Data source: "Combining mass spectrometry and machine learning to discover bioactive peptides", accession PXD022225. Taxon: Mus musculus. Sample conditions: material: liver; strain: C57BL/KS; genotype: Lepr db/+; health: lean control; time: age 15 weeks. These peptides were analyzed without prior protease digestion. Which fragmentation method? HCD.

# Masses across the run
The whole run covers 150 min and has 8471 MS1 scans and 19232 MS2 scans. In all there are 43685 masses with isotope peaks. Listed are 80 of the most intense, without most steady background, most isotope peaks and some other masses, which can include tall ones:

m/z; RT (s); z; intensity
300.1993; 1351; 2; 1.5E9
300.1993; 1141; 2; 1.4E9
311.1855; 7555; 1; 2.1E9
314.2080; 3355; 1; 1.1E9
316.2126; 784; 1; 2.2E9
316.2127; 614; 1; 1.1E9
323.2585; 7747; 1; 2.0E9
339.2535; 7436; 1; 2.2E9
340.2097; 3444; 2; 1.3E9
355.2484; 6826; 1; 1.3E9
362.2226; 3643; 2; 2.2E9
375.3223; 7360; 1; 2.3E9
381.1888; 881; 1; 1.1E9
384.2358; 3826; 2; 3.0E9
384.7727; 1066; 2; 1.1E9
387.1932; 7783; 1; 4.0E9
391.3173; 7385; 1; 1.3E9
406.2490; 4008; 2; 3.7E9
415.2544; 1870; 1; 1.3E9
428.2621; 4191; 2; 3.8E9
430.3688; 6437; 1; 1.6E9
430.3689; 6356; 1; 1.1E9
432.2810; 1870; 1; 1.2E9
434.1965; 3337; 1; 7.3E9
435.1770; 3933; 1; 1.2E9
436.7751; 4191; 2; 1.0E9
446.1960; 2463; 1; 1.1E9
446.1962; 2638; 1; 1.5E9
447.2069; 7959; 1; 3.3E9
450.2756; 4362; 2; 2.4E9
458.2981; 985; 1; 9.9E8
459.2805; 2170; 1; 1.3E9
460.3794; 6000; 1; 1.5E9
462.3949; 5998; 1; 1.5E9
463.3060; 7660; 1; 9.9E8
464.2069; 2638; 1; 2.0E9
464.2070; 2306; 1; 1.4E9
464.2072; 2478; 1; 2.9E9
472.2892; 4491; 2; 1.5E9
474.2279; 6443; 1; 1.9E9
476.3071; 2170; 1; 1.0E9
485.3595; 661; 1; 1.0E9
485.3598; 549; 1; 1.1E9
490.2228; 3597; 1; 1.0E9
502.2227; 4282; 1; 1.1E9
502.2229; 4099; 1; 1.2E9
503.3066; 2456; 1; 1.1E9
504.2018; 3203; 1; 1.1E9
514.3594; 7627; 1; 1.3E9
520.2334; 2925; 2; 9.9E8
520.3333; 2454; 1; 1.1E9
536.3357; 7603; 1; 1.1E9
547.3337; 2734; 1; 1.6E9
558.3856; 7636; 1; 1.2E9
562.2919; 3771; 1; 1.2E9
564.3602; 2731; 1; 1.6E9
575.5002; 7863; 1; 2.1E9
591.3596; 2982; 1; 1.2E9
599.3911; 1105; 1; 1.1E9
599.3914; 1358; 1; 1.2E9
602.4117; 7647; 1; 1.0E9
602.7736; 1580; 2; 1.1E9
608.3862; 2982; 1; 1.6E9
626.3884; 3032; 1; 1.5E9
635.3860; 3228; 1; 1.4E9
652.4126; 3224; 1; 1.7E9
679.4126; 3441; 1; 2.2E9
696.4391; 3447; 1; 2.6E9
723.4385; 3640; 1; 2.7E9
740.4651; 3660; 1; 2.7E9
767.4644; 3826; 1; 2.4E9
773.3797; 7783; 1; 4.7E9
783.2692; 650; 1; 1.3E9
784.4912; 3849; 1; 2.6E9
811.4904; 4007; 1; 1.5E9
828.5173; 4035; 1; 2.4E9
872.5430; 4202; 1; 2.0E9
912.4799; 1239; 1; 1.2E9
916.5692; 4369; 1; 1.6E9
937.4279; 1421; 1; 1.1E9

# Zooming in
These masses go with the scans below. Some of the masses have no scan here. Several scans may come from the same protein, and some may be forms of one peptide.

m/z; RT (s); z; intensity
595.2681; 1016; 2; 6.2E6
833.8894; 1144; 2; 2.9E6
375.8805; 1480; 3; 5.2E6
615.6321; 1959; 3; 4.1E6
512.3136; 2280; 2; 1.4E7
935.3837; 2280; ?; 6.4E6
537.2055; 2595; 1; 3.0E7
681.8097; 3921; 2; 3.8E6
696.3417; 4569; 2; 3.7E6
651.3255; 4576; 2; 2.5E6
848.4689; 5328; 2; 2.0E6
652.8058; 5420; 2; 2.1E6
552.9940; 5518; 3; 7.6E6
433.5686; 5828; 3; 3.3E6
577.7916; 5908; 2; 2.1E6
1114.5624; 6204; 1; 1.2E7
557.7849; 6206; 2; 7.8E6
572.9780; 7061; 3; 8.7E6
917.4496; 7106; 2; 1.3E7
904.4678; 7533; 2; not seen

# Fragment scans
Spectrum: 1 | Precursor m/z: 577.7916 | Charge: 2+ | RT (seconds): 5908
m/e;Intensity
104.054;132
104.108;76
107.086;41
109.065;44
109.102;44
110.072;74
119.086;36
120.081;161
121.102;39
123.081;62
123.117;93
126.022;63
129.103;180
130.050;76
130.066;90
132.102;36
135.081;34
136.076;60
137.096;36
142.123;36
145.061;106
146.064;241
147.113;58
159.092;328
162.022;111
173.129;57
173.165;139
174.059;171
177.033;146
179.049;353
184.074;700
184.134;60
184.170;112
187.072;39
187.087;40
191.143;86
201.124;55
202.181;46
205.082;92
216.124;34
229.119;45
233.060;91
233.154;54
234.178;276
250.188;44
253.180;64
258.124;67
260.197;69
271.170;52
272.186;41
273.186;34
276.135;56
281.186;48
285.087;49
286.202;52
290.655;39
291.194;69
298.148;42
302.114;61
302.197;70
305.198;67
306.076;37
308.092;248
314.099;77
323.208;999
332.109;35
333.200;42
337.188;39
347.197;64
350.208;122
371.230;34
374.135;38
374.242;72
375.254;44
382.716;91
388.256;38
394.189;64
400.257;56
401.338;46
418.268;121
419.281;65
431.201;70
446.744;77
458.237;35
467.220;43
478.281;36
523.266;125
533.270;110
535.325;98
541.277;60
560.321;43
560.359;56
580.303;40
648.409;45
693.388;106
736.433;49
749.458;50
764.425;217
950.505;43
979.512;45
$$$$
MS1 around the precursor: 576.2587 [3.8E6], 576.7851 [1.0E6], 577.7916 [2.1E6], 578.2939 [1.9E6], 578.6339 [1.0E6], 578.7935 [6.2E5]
Matched peaks:
104.05 immonium M
110.07 immonium H
146.06 a1+
159.09 immonium W
174.06 b1+
187.07 y2-H2O+
205.08 y2+
290.66 b4++
347.20 b5++
382.72 b6++
467.22 b3+
533.27 b8++
580.30 b4+
693.39 b5+
736.43 a6+
764.43 b6+
950.51 b7+
Potential peptides:
1. [+42.0106]-MHRLLAWDA	very likely

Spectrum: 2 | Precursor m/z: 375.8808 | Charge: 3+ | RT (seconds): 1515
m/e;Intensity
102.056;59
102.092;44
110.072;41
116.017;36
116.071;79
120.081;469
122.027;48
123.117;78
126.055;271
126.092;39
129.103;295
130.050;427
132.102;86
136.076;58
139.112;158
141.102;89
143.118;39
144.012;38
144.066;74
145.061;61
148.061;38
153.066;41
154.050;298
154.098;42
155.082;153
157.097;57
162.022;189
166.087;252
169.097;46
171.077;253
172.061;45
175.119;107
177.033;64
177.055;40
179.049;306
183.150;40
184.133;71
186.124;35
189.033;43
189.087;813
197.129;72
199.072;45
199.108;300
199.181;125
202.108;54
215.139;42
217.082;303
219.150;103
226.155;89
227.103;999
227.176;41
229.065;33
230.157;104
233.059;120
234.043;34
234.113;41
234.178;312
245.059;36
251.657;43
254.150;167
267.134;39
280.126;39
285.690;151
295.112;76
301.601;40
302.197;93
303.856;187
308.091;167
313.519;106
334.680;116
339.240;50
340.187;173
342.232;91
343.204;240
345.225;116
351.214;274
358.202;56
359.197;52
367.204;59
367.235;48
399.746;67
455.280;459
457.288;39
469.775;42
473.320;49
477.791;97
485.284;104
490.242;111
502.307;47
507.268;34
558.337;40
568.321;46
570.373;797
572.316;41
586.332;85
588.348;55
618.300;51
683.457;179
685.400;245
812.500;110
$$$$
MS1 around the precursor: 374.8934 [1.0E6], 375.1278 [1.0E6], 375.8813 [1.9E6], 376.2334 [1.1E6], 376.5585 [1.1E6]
Matched peaks:
102.06 immonium E
175.12 y1+
189.09 a2+
199.07 b2-H2O+
217.08 b2+
285.69 y5++
303.86 y8+++
339.24 int(IPK)
340.19 int(PEI)
342.23 y6++
345.23 y3+
455.28 y8++
473.32 y4+
570.37 y5+
683.46 y6+
812.50 y7+
Potential peptides:
1. SEPEIPKGIR	near certain

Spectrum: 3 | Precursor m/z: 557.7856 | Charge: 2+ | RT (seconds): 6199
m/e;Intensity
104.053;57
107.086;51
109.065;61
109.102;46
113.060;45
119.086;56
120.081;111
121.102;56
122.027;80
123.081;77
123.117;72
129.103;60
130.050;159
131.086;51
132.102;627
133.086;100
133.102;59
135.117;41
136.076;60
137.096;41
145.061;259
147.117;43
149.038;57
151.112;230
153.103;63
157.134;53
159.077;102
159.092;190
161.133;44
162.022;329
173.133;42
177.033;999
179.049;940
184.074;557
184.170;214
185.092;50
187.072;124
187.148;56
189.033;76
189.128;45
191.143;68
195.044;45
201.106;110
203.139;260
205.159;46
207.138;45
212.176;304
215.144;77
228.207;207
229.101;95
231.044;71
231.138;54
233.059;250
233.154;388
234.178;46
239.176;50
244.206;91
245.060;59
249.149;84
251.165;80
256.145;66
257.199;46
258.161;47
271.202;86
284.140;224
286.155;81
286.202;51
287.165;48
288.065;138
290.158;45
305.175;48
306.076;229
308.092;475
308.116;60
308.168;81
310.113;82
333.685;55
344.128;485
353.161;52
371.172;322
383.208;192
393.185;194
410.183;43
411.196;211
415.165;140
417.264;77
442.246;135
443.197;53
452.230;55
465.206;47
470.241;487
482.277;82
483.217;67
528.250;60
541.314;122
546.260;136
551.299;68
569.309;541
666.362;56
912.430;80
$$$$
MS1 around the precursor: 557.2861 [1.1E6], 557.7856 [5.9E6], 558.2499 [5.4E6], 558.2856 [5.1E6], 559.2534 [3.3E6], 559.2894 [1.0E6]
Matched peaks:
104.05 immonium M
132.10 y1+
159.09 immonium W
185.09 b2+
203.14 y2+
344.13 int(PMD)
353.16 b3-H2O+
371.17 b3+
383.21 int(PWV)
415.17 int(PMDA)
442.25 a4+
443.20 int(VPMD)
452.23 b4-H2O+
470.24 b4+
482.28 int(PWVV)
528.25 y5-H2O+
541.31 a5+
546.26 y5+
551.30 b5-H2O+
569.31 b5+
666.36 b6+
912.43 b8+
Potential peptides:
1. SPWVVPMDAL	near certain

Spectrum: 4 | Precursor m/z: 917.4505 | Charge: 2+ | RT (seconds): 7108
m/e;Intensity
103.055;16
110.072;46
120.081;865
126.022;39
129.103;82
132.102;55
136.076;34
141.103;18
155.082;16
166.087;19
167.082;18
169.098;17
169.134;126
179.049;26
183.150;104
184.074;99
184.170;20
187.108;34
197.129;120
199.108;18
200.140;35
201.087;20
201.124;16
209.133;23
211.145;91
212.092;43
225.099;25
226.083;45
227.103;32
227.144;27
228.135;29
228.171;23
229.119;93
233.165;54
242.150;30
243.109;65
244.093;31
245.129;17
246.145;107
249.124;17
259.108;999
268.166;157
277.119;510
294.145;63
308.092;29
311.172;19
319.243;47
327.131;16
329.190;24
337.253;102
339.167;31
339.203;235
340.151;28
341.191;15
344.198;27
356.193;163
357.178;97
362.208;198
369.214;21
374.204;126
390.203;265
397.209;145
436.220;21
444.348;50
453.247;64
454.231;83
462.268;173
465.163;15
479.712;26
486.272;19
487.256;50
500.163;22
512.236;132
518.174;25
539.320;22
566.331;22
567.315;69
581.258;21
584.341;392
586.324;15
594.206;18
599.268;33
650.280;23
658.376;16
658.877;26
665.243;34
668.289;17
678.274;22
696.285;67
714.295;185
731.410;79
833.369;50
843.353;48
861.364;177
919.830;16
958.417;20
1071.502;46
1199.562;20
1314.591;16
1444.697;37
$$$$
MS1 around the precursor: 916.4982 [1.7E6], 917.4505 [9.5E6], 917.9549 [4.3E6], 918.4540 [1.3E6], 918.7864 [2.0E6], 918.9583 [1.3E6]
Matched peaks:
120.08 immonium F
132.10 y1+
169.13 int(PV-CO)
183.15 int(IP-CO)
197.13 int(PV)
201.09 int(AE)
211.15 int(IP)
228.14 y2-H2O+
229.12 y2-NH3+
242.15 int(IQ)
243.11 int(QN)
245.13 int(FP)
246.15 y2+
249.12 a2+
259.11 b2-H2O+
268.17 int(PVA)
277.12 b2+
339.20 int(PIQ)
356.19 y3-H2O+
357.18 y3-NH3+
362.21 a3+
374.20 y3+
390.20 b3+
397.21 int(PVAE)
453.25 int(PIQN)
465.16 int(DSDF)
486.27 int(FPIQ)
487.26 b4+
512.24 int(PVAED)
567.32 y5-NH3+
584.34 y5+
586.32 b5+
599.27 int(PVAEDS)
731.41 y6+
1444.70 y13+
Potential peptides:
1. [+42.0106]-SFIPVAEDSDFPIQNL	near certain

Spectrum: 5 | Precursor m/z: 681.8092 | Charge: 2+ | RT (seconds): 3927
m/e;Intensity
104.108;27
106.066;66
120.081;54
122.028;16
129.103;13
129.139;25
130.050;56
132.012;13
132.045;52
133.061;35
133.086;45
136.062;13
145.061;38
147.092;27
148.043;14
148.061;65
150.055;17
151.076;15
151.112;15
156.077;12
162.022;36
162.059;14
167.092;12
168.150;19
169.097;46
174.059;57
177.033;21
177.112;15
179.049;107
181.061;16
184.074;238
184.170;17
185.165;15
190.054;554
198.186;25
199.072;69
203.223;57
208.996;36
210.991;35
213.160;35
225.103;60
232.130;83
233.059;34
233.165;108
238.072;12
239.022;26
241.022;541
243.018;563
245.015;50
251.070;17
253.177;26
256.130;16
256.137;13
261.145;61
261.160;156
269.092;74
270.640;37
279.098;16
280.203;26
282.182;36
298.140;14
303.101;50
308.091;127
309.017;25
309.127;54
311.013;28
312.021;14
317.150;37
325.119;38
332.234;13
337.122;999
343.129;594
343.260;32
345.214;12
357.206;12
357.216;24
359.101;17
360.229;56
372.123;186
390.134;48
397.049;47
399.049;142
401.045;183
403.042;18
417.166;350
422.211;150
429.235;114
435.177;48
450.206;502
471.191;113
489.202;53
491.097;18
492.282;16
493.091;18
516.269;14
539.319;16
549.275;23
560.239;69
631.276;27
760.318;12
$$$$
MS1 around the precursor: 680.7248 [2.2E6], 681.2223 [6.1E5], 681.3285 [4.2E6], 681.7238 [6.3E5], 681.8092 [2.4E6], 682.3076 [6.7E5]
Matched peaks:
130.05 y1-H2O+
148.06 y1+
174.06 b1+
261.15 y2+
303.10 b2+
372.12 b3-H2O+
390.13 b3+
429.24 y4+
471.19 b4-H2O+
489.20 b4+
516.27 y5+
560.24 b5+
631.28 b6+
760.32 b7+
Potential peptides:
1. [+42.0106]-MESVAAESSPALE	very likely

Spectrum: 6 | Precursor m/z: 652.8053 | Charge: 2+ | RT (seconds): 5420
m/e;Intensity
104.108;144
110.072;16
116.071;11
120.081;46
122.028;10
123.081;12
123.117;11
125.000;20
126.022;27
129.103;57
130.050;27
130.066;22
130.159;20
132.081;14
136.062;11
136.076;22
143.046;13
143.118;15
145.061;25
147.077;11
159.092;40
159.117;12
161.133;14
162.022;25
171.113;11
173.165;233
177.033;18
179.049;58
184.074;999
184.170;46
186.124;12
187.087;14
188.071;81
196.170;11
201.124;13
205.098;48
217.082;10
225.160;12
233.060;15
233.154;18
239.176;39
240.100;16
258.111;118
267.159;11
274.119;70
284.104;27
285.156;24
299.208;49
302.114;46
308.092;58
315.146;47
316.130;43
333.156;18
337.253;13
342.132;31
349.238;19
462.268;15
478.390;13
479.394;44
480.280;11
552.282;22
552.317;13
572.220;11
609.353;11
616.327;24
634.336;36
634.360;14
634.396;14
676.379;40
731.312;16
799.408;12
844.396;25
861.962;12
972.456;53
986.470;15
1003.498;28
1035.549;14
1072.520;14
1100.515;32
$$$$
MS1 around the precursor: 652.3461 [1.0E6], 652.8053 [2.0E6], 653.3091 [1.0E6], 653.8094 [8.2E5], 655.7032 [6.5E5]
Matched peaks:
159.09 immonium W
187.09 y1-H2O+
205.10 y1+
274.12 a2+
284.10 b2-H2O+
302.11 b2+
315.15 y2-H2O+
316.13 y2-NH3+
333.16 y2+
731.31 b6+
844.40 b7+
972.46 b8+
986.47 y8-NH3+
1003.50 y8+
1072.52 a9+
1100.52 b9+
Potential peptides:
1. DWSARDIQQW	very likely

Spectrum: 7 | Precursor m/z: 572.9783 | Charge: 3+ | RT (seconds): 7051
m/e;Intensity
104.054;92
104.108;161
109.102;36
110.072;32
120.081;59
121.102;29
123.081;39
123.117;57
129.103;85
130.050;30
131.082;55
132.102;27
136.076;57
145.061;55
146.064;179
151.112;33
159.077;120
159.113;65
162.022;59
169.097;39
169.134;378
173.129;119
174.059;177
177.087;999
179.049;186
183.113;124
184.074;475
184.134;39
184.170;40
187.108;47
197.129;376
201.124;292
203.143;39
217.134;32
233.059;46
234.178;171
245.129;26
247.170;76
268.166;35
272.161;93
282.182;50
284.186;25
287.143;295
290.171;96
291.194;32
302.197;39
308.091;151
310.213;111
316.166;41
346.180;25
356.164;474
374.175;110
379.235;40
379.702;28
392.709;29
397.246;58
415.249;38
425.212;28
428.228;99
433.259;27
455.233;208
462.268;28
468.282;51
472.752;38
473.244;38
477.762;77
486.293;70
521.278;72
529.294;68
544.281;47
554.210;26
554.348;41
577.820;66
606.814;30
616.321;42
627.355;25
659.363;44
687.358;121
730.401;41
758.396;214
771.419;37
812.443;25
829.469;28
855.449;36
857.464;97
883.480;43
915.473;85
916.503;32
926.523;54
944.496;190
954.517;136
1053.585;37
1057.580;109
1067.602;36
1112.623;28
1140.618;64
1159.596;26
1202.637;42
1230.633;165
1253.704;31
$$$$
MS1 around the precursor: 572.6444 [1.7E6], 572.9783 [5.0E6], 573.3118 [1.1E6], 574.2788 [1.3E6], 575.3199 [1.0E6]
Matched peaks:
131.08 a2+
132.10 y1+
159.08 b2+
268.17 y3-H2O+
272.16 b3+
468.28 y5-H2O+
486.29 y5+
857.46 b8+
944.50 b9+
1057.58 b10+
Potential peptides:
1. SAIIASWQSLSSLSGPL	very likely

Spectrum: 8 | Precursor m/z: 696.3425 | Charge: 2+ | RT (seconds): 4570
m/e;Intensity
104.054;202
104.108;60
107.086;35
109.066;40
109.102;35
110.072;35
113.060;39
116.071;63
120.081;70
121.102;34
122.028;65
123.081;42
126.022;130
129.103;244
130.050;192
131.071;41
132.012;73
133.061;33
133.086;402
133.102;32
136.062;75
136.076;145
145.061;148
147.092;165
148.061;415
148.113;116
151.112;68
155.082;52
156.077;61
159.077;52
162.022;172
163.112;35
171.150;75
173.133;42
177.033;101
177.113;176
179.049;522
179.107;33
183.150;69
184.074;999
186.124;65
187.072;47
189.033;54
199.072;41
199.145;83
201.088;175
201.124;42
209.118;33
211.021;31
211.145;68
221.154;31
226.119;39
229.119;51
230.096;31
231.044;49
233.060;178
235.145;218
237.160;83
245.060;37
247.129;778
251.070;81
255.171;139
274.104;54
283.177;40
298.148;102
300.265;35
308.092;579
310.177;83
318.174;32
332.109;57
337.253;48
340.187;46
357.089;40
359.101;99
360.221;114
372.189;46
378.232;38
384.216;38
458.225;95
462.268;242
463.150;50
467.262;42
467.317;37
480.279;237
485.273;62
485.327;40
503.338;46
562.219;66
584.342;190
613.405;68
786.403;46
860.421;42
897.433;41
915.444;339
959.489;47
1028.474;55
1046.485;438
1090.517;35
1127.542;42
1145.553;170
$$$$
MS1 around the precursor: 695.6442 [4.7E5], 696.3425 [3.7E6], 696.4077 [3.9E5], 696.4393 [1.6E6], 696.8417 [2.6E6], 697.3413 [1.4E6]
Matched peaks:
104.05 immonium M
130.05 y1-H2O+
148.06 y1+
159.08 a2+
187.07 b2+
229.12 y2-H2O+
247.13 y2+
332.11 int(SDE)
372.19 b4+
458.23 b9++
463.15 int(SDEM)
467.26 b5-H2O+
485.27 b5+
584.34 b6+
786.40 b8+
897.43 b9-H2O+
915.44 b9+
1028.47 b10-H2O+
1046.49 b10+
1127.54 b11-H2O+
1145.55 b11+
Potential peptides:
1. DAGKLVSDEMVVE	near certain

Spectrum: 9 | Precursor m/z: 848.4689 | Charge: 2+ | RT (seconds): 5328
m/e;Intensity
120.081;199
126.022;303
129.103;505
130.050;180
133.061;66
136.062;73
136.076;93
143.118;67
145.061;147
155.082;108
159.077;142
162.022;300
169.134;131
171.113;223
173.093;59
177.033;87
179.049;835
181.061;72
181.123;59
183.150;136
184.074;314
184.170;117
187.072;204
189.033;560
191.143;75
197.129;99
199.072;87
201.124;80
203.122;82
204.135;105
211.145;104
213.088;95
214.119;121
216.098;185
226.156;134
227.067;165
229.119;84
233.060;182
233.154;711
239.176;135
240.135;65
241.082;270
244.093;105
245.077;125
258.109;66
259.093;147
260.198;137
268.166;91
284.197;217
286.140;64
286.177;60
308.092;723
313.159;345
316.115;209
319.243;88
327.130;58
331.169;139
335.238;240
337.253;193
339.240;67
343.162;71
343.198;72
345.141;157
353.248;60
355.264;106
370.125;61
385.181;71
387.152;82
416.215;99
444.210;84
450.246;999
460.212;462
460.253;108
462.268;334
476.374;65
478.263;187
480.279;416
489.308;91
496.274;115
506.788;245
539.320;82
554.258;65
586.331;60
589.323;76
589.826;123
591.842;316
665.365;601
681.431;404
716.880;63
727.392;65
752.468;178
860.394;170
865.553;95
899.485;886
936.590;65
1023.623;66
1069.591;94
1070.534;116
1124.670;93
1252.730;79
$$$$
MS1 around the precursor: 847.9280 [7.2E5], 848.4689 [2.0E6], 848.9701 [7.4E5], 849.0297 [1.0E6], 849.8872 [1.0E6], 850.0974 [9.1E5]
Matched peaks:
159.08 b2+
171.11 y2-H2O+
216.10 b3+
268.17 y3-H2O+
286.18 y3+
327.13 b4-H2O+
343.20 y4+
345.14 b4+
416.22 a5+
444.21 b5+
554.26 b7-H2O+
681.43 y7+
752.47 y8+
865.55 y9+
936.59 y10+
1023.62 y11+
1124.67 y12+
1252.73 y14+
Potential peptides:
1. TGGEVGATSALAPKIGPLG	very likely

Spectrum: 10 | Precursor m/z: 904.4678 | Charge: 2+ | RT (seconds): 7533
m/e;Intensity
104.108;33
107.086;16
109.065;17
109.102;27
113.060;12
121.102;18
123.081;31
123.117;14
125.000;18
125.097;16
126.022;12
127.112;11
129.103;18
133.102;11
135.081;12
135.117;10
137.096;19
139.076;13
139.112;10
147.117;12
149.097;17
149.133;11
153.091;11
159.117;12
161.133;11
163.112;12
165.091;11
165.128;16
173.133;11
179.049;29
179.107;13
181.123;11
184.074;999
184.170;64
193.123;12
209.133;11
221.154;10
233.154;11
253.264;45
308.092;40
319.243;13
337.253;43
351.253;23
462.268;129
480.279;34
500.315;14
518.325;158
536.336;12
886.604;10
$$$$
Matched peaks: -
Potential peptides: no confident match

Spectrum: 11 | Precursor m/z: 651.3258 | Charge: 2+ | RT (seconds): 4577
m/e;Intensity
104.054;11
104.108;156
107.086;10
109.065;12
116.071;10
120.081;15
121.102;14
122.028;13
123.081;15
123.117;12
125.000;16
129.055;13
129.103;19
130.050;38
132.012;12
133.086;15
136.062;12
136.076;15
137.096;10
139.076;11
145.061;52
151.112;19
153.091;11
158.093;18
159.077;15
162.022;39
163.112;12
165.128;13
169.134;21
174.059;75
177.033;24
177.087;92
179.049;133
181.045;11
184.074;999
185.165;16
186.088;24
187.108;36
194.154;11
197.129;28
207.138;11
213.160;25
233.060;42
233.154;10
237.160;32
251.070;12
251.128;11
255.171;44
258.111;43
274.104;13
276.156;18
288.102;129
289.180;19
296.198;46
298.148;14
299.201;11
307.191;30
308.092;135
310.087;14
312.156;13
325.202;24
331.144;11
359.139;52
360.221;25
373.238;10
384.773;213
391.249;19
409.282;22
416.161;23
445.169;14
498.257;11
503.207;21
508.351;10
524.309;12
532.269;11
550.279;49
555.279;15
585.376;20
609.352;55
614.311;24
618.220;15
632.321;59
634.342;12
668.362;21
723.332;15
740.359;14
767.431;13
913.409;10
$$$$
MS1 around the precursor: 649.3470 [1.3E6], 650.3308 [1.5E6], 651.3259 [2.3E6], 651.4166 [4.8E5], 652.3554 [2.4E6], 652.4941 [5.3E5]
Matched peaks:
104.05 immonium M
159.08 y2-H2O+
174.06 b1+
177.09 y2+
276.16 y3+
288.10 b2+
331.14 a3+
359.14 b3+
416.16 b4+
618.22 b6+
913.41 b9+
Potential peptides:
1. [+42.0106]-MNAGSDPVVIVSA	very likely

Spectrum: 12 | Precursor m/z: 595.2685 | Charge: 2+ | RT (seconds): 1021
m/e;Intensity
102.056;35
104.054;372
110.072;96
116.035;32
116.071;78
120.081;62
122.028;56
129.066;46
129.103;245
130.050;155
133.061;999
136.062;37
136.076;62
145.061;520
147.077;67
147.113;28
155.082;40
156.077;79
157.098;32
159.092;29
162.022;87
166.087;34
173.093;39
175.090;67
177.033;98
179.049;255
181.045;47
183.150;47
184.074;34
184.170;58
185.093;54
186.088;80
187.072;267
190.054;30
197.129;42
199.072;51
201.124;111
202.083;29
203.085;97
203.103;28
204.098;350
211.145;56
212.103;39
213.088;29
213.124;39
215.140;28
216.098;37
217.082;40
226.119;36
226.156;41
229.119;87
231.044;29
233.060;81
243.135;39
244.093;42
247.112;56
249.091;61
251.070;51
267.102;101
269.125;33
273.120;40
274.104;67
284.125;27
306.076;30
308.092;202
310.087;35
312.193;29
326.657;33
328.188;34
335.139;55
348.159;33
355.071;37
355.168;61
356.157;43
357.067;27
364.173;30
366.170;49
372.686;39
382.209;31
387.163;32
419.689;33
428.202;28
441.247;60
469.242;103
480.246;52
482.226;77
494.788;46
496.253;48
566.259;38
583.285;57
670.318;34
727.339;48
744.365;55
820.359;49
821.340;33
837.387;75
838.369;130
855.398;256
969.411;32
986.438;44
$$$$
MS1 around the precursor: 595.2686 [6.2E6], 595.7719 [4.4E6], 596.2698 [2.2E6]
Matched peaks:
104.05 immonium M
116.04 y1-NH3+
133.06 y1+
157.10 a2+
185.09 b2+
186.09 y2-H2O+
187.07 y2-NH3+
204.10 y2+
269.13 int(PNG)
273.12 int(SGQ)
335.14 y3+
356.16 b4+
382.21 int(PNGL)
387.16 int(NSGQ)
441.25 a5+
469.24 b5+
496.25 int(PNGLN)
566.26 b6-NH3+
583.29 b6+
670.32 b7+
727.34 b8+
837.39 b9-H2O+
838.37 b9-NH3+
855.40 b9+
969.41 b10-NH3+
986.44 b10+
Potential peptides:
1. SPNGLNSGQMAN	near certain

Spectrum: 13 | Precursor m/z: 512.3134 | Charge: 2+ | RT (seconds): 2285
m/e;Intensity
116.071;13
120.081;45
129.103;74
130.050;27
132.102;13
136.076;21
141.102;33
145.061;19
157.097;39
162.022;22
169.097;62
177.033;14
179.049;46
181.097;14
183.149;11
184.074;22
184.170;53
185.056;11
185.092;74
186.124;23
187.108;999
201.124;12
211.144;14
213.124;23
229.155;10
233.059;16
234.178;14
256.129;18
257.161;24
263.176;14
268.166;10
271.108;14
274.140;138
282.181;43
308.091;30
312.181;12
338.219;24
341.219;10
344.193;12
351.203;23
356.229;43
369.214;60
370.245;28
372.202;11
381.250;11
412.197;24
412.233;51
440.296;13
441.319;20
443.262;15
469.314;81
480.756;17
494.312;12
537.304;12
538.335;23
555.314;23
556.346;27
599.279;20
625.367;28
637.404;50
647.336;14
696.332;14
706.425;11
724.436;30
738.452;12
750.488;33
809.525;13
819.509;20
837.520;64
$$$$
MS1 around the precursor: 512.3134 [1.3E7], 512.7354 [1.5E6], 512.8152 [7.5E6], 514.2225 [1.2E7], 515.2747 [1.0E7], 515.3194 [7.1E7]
Matched peaks:
157.10 int(SP-CO)
169.10 y2-H2O+
183.15 int(LP-CO)
185.09 int(SP)
186.12 int(GK)
187.11 y2+
201.12 int(LS)
211.14 int(LP)
256.13 y3-H2O+
257.16 b3+
274.14 y3+
282.18 int(LPA)
338.22 b4-H2O+
356.23 b4+
369.21 y4-H2O+
381.25 int(VLPA)
441.32 a5+
469.31 b5+
537.30 y6-H2O+
555.31 y6+
637.40 b7+
750.49 b8+
809.53 a9+
819.51 b9-H2O+
837.52 b9+
Potential peptides:
1. AGKVLPALSPA	near certain

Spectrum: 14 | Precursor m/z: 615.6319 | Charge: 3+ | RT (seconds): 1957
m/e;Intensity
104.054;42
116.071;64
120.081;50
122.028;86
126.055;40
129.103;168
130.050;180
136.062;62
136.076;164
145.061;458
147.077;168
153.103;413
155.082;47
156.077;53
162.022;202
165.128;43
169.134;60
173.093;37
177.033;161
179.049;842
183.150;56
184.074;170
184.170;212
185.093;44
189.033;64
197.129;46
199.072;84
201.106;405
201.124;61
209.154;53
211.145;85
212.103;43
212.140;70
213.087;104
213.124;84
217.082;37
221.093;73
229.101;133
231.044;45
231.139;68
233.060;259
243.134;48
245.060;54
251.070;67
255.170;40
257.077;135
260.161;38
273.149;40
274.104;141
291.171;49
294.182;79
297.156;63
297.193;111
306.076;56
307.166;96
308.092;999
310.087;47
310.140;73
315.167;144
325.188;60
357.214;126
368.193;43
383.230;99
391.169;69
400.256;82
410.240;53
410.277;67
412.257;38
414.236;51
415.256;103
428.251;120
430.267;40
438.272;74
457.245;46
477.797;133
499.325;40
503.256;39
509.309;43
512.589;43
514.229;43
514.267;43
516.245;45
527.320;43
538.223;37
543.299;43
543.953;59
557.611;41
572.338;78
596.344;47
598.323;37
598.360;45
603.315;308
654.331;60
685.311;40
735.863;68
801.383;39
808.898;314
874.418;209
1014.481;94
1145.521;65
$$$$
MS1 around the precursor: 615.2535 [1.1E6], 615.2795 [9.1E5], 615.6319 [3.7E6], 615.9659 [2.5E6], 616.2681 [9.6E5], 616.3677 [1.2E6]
Matched peaks:
104.05 immonium M
136.08 immonium Y
147.08 y2+
201.11 a2+
229.10 b2+
310.14 y3+
514.23 b9++
603.32 y6+
808.90 y15++
874.42 y16++
Potential peptides:
1. PMGQMRPDNSKPPVYGA	very likely

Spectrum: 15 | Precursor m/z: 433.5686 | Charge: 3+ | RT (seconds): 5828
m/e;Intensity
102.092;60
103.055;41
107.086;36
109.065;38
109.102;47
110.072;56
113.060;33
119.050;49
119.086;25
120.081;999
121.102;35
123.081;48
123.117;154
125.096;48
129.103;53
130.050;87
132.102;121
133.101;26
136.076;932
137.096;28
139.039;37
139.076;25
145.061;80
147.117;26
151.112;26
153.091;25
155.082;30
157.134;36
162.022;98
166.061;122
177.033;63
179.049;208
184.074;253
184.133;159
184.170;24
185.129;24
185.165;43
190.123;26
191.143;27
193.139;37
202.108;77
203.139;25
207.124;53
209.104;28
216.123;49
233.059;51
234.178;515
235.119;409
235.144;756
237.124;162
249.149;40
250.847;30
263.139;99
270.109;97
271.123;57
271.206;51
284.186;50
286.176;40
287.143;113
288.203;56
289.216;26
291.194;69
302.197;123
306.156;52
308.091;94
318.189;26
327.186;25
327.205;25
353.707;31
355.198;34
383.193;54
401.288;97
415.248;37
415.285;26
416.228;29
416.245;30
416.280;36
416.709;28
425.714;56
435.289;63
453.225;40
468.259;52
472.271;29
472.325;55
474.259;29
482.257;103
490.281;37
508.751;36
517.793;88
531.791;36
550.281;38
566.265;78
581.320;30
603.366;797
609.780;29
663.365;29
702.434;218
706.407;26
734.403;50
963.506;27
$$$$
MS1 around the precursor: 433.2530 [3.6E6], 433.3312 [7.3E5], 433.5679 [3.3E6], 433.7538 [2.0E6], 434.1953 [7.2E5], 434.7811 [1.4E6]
Matched peaks:
110.07 immonium H
120.08 immonium F
207.12 a2+
235.12 b2+
237.12 y2+
270.11 int(PGD)
306.16 b3+
383.19 int(PGDL)
416.71 b8-H2O++
425.71 b8++
453.23 b4+
482.26 b9++
531.79 b10++
581.32 b5+
963.51 b9+
Potential peptides:
1. PHAFKPGDLVFA	near certain

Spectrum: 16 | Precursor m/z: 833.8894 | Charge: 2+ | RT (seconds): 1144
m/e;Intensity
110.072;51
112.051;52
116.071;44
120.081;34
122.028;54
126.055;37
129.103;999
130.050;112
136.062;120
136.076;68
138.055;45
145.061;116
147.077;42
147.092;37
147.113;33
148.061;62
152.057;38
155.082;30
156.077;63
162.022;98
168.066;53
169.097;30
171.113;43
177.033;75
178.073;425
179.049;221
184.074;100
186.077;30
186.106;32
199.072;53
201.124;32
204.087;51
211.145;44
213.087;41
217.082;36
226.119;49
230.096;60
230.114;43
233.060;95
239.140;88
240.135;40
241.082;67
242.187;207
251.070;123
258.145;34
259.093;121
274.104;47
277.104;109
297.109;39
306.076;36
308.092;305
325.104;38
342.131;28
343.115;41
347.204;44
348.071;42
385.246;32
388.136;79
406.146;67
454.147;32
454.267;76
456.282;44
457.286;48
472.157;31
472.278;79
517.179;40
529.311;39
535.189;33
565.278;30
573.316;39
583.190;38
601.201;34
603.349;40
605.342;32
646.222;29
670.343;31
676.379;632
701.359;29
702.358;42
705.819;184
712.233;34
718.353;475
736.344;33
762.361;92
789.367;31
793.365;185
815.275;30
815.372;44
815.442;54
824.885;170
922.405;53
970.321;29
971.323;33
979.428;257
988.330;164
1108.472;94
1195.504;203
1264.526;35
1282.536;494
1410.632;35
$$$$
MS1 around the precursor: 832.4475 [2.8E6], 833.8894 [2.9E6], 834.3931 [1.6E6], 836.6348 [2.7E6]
Matched peaks:
116.07 a1+
239.14 b2-H2O+
274.10 int(SEG)
347.20 y3+
385.25 b3+
454.27 b4-H2O+
472.28 b4+
565.28 y5+
670.34 b6-H2O+
705.82 y14++
736.34 y7+
762.36 y15++
789.37 b15++
793.37 y8+
824.89 parent-H2O++
922.41 y9+
979.43 y10+
1108.47 y11+
1195.50 y12+
1264.53 y13-H2O+
1282.54 y13+
1410.63 y14+
Potential peptides:
1. [+42.0106]-TLKSSEGEGGNSMRTA	near certain

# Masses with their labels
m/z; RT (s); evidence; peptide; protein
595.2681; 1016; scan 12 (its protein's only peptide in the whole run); SPNGLNSGQMAN; Slc10a1 (rests on one peptide)
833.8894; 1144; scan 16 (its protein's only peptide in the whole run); [+42.0106]-TLKSSEGEGGNSMRTA; Mpp1 (rests on one peptide)
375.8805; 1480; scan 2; SEPEIPKGIR; Ak2
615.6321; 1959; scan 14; PMGQMRPDNSKPPVYGA; Fah
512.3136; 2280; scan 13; AGKVLPALSPA; Fah
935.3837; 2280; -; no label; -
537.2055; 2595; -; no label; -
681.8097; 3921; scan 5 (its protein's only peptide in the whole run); [+42.0106]-MESVAAESSPALE; Prkag1 (rests on one peptide)
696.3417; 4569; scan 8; DAGKLVSDEMVVE; Ak2
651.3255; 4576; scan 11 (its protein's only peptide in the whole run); [+42.0106]-MNAGSDPVVIVSA; Acat2 (rests on one peptide)
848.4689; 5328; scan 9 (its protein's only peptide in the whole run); TGGEVGATSALAPKIGPLG; Rpl12 (rests on one peptide)
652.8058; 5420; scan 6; DWSARDIQQW; Fah
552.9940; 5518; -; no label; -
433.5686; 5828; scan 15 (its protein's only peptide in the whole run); PHAFKPGDLVFA; Hdgfl2 (rests on one peptide)
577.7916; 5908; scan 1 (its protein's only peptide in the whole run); [+42.0106]-MHRLLAWDA; Cebpb (rests on one peptide)
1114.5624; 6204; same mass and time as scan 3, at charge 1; SPWVVPMDAL; Fah
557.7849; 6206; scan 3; SPWVVPMDAL; Fah
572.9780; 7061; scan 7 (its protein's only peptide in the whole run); SAIIASWQSLSSLSGPL; Stk40 (rests on one peptide)
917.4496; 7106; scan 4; [+42.0106]-SFIPVAEDSDFPIQNL; Fah
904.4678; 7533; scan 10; no label; -

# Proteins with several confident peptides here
- Scans 2 and 8: 2 peptides of Adenylate kinase 2, mitochondrial (Ak2, Q9WTP6). These scans cover residues 8-17 and 69-81 of its 239 residues.
- Scans 3, 4, 6, 13 and 14: 5 peptides of Fumarylacetoacetase (Fah, P35505). These scans cover residues 2-17, 176-192, 233-242, 260-269 and 409-419 of its 419 residues.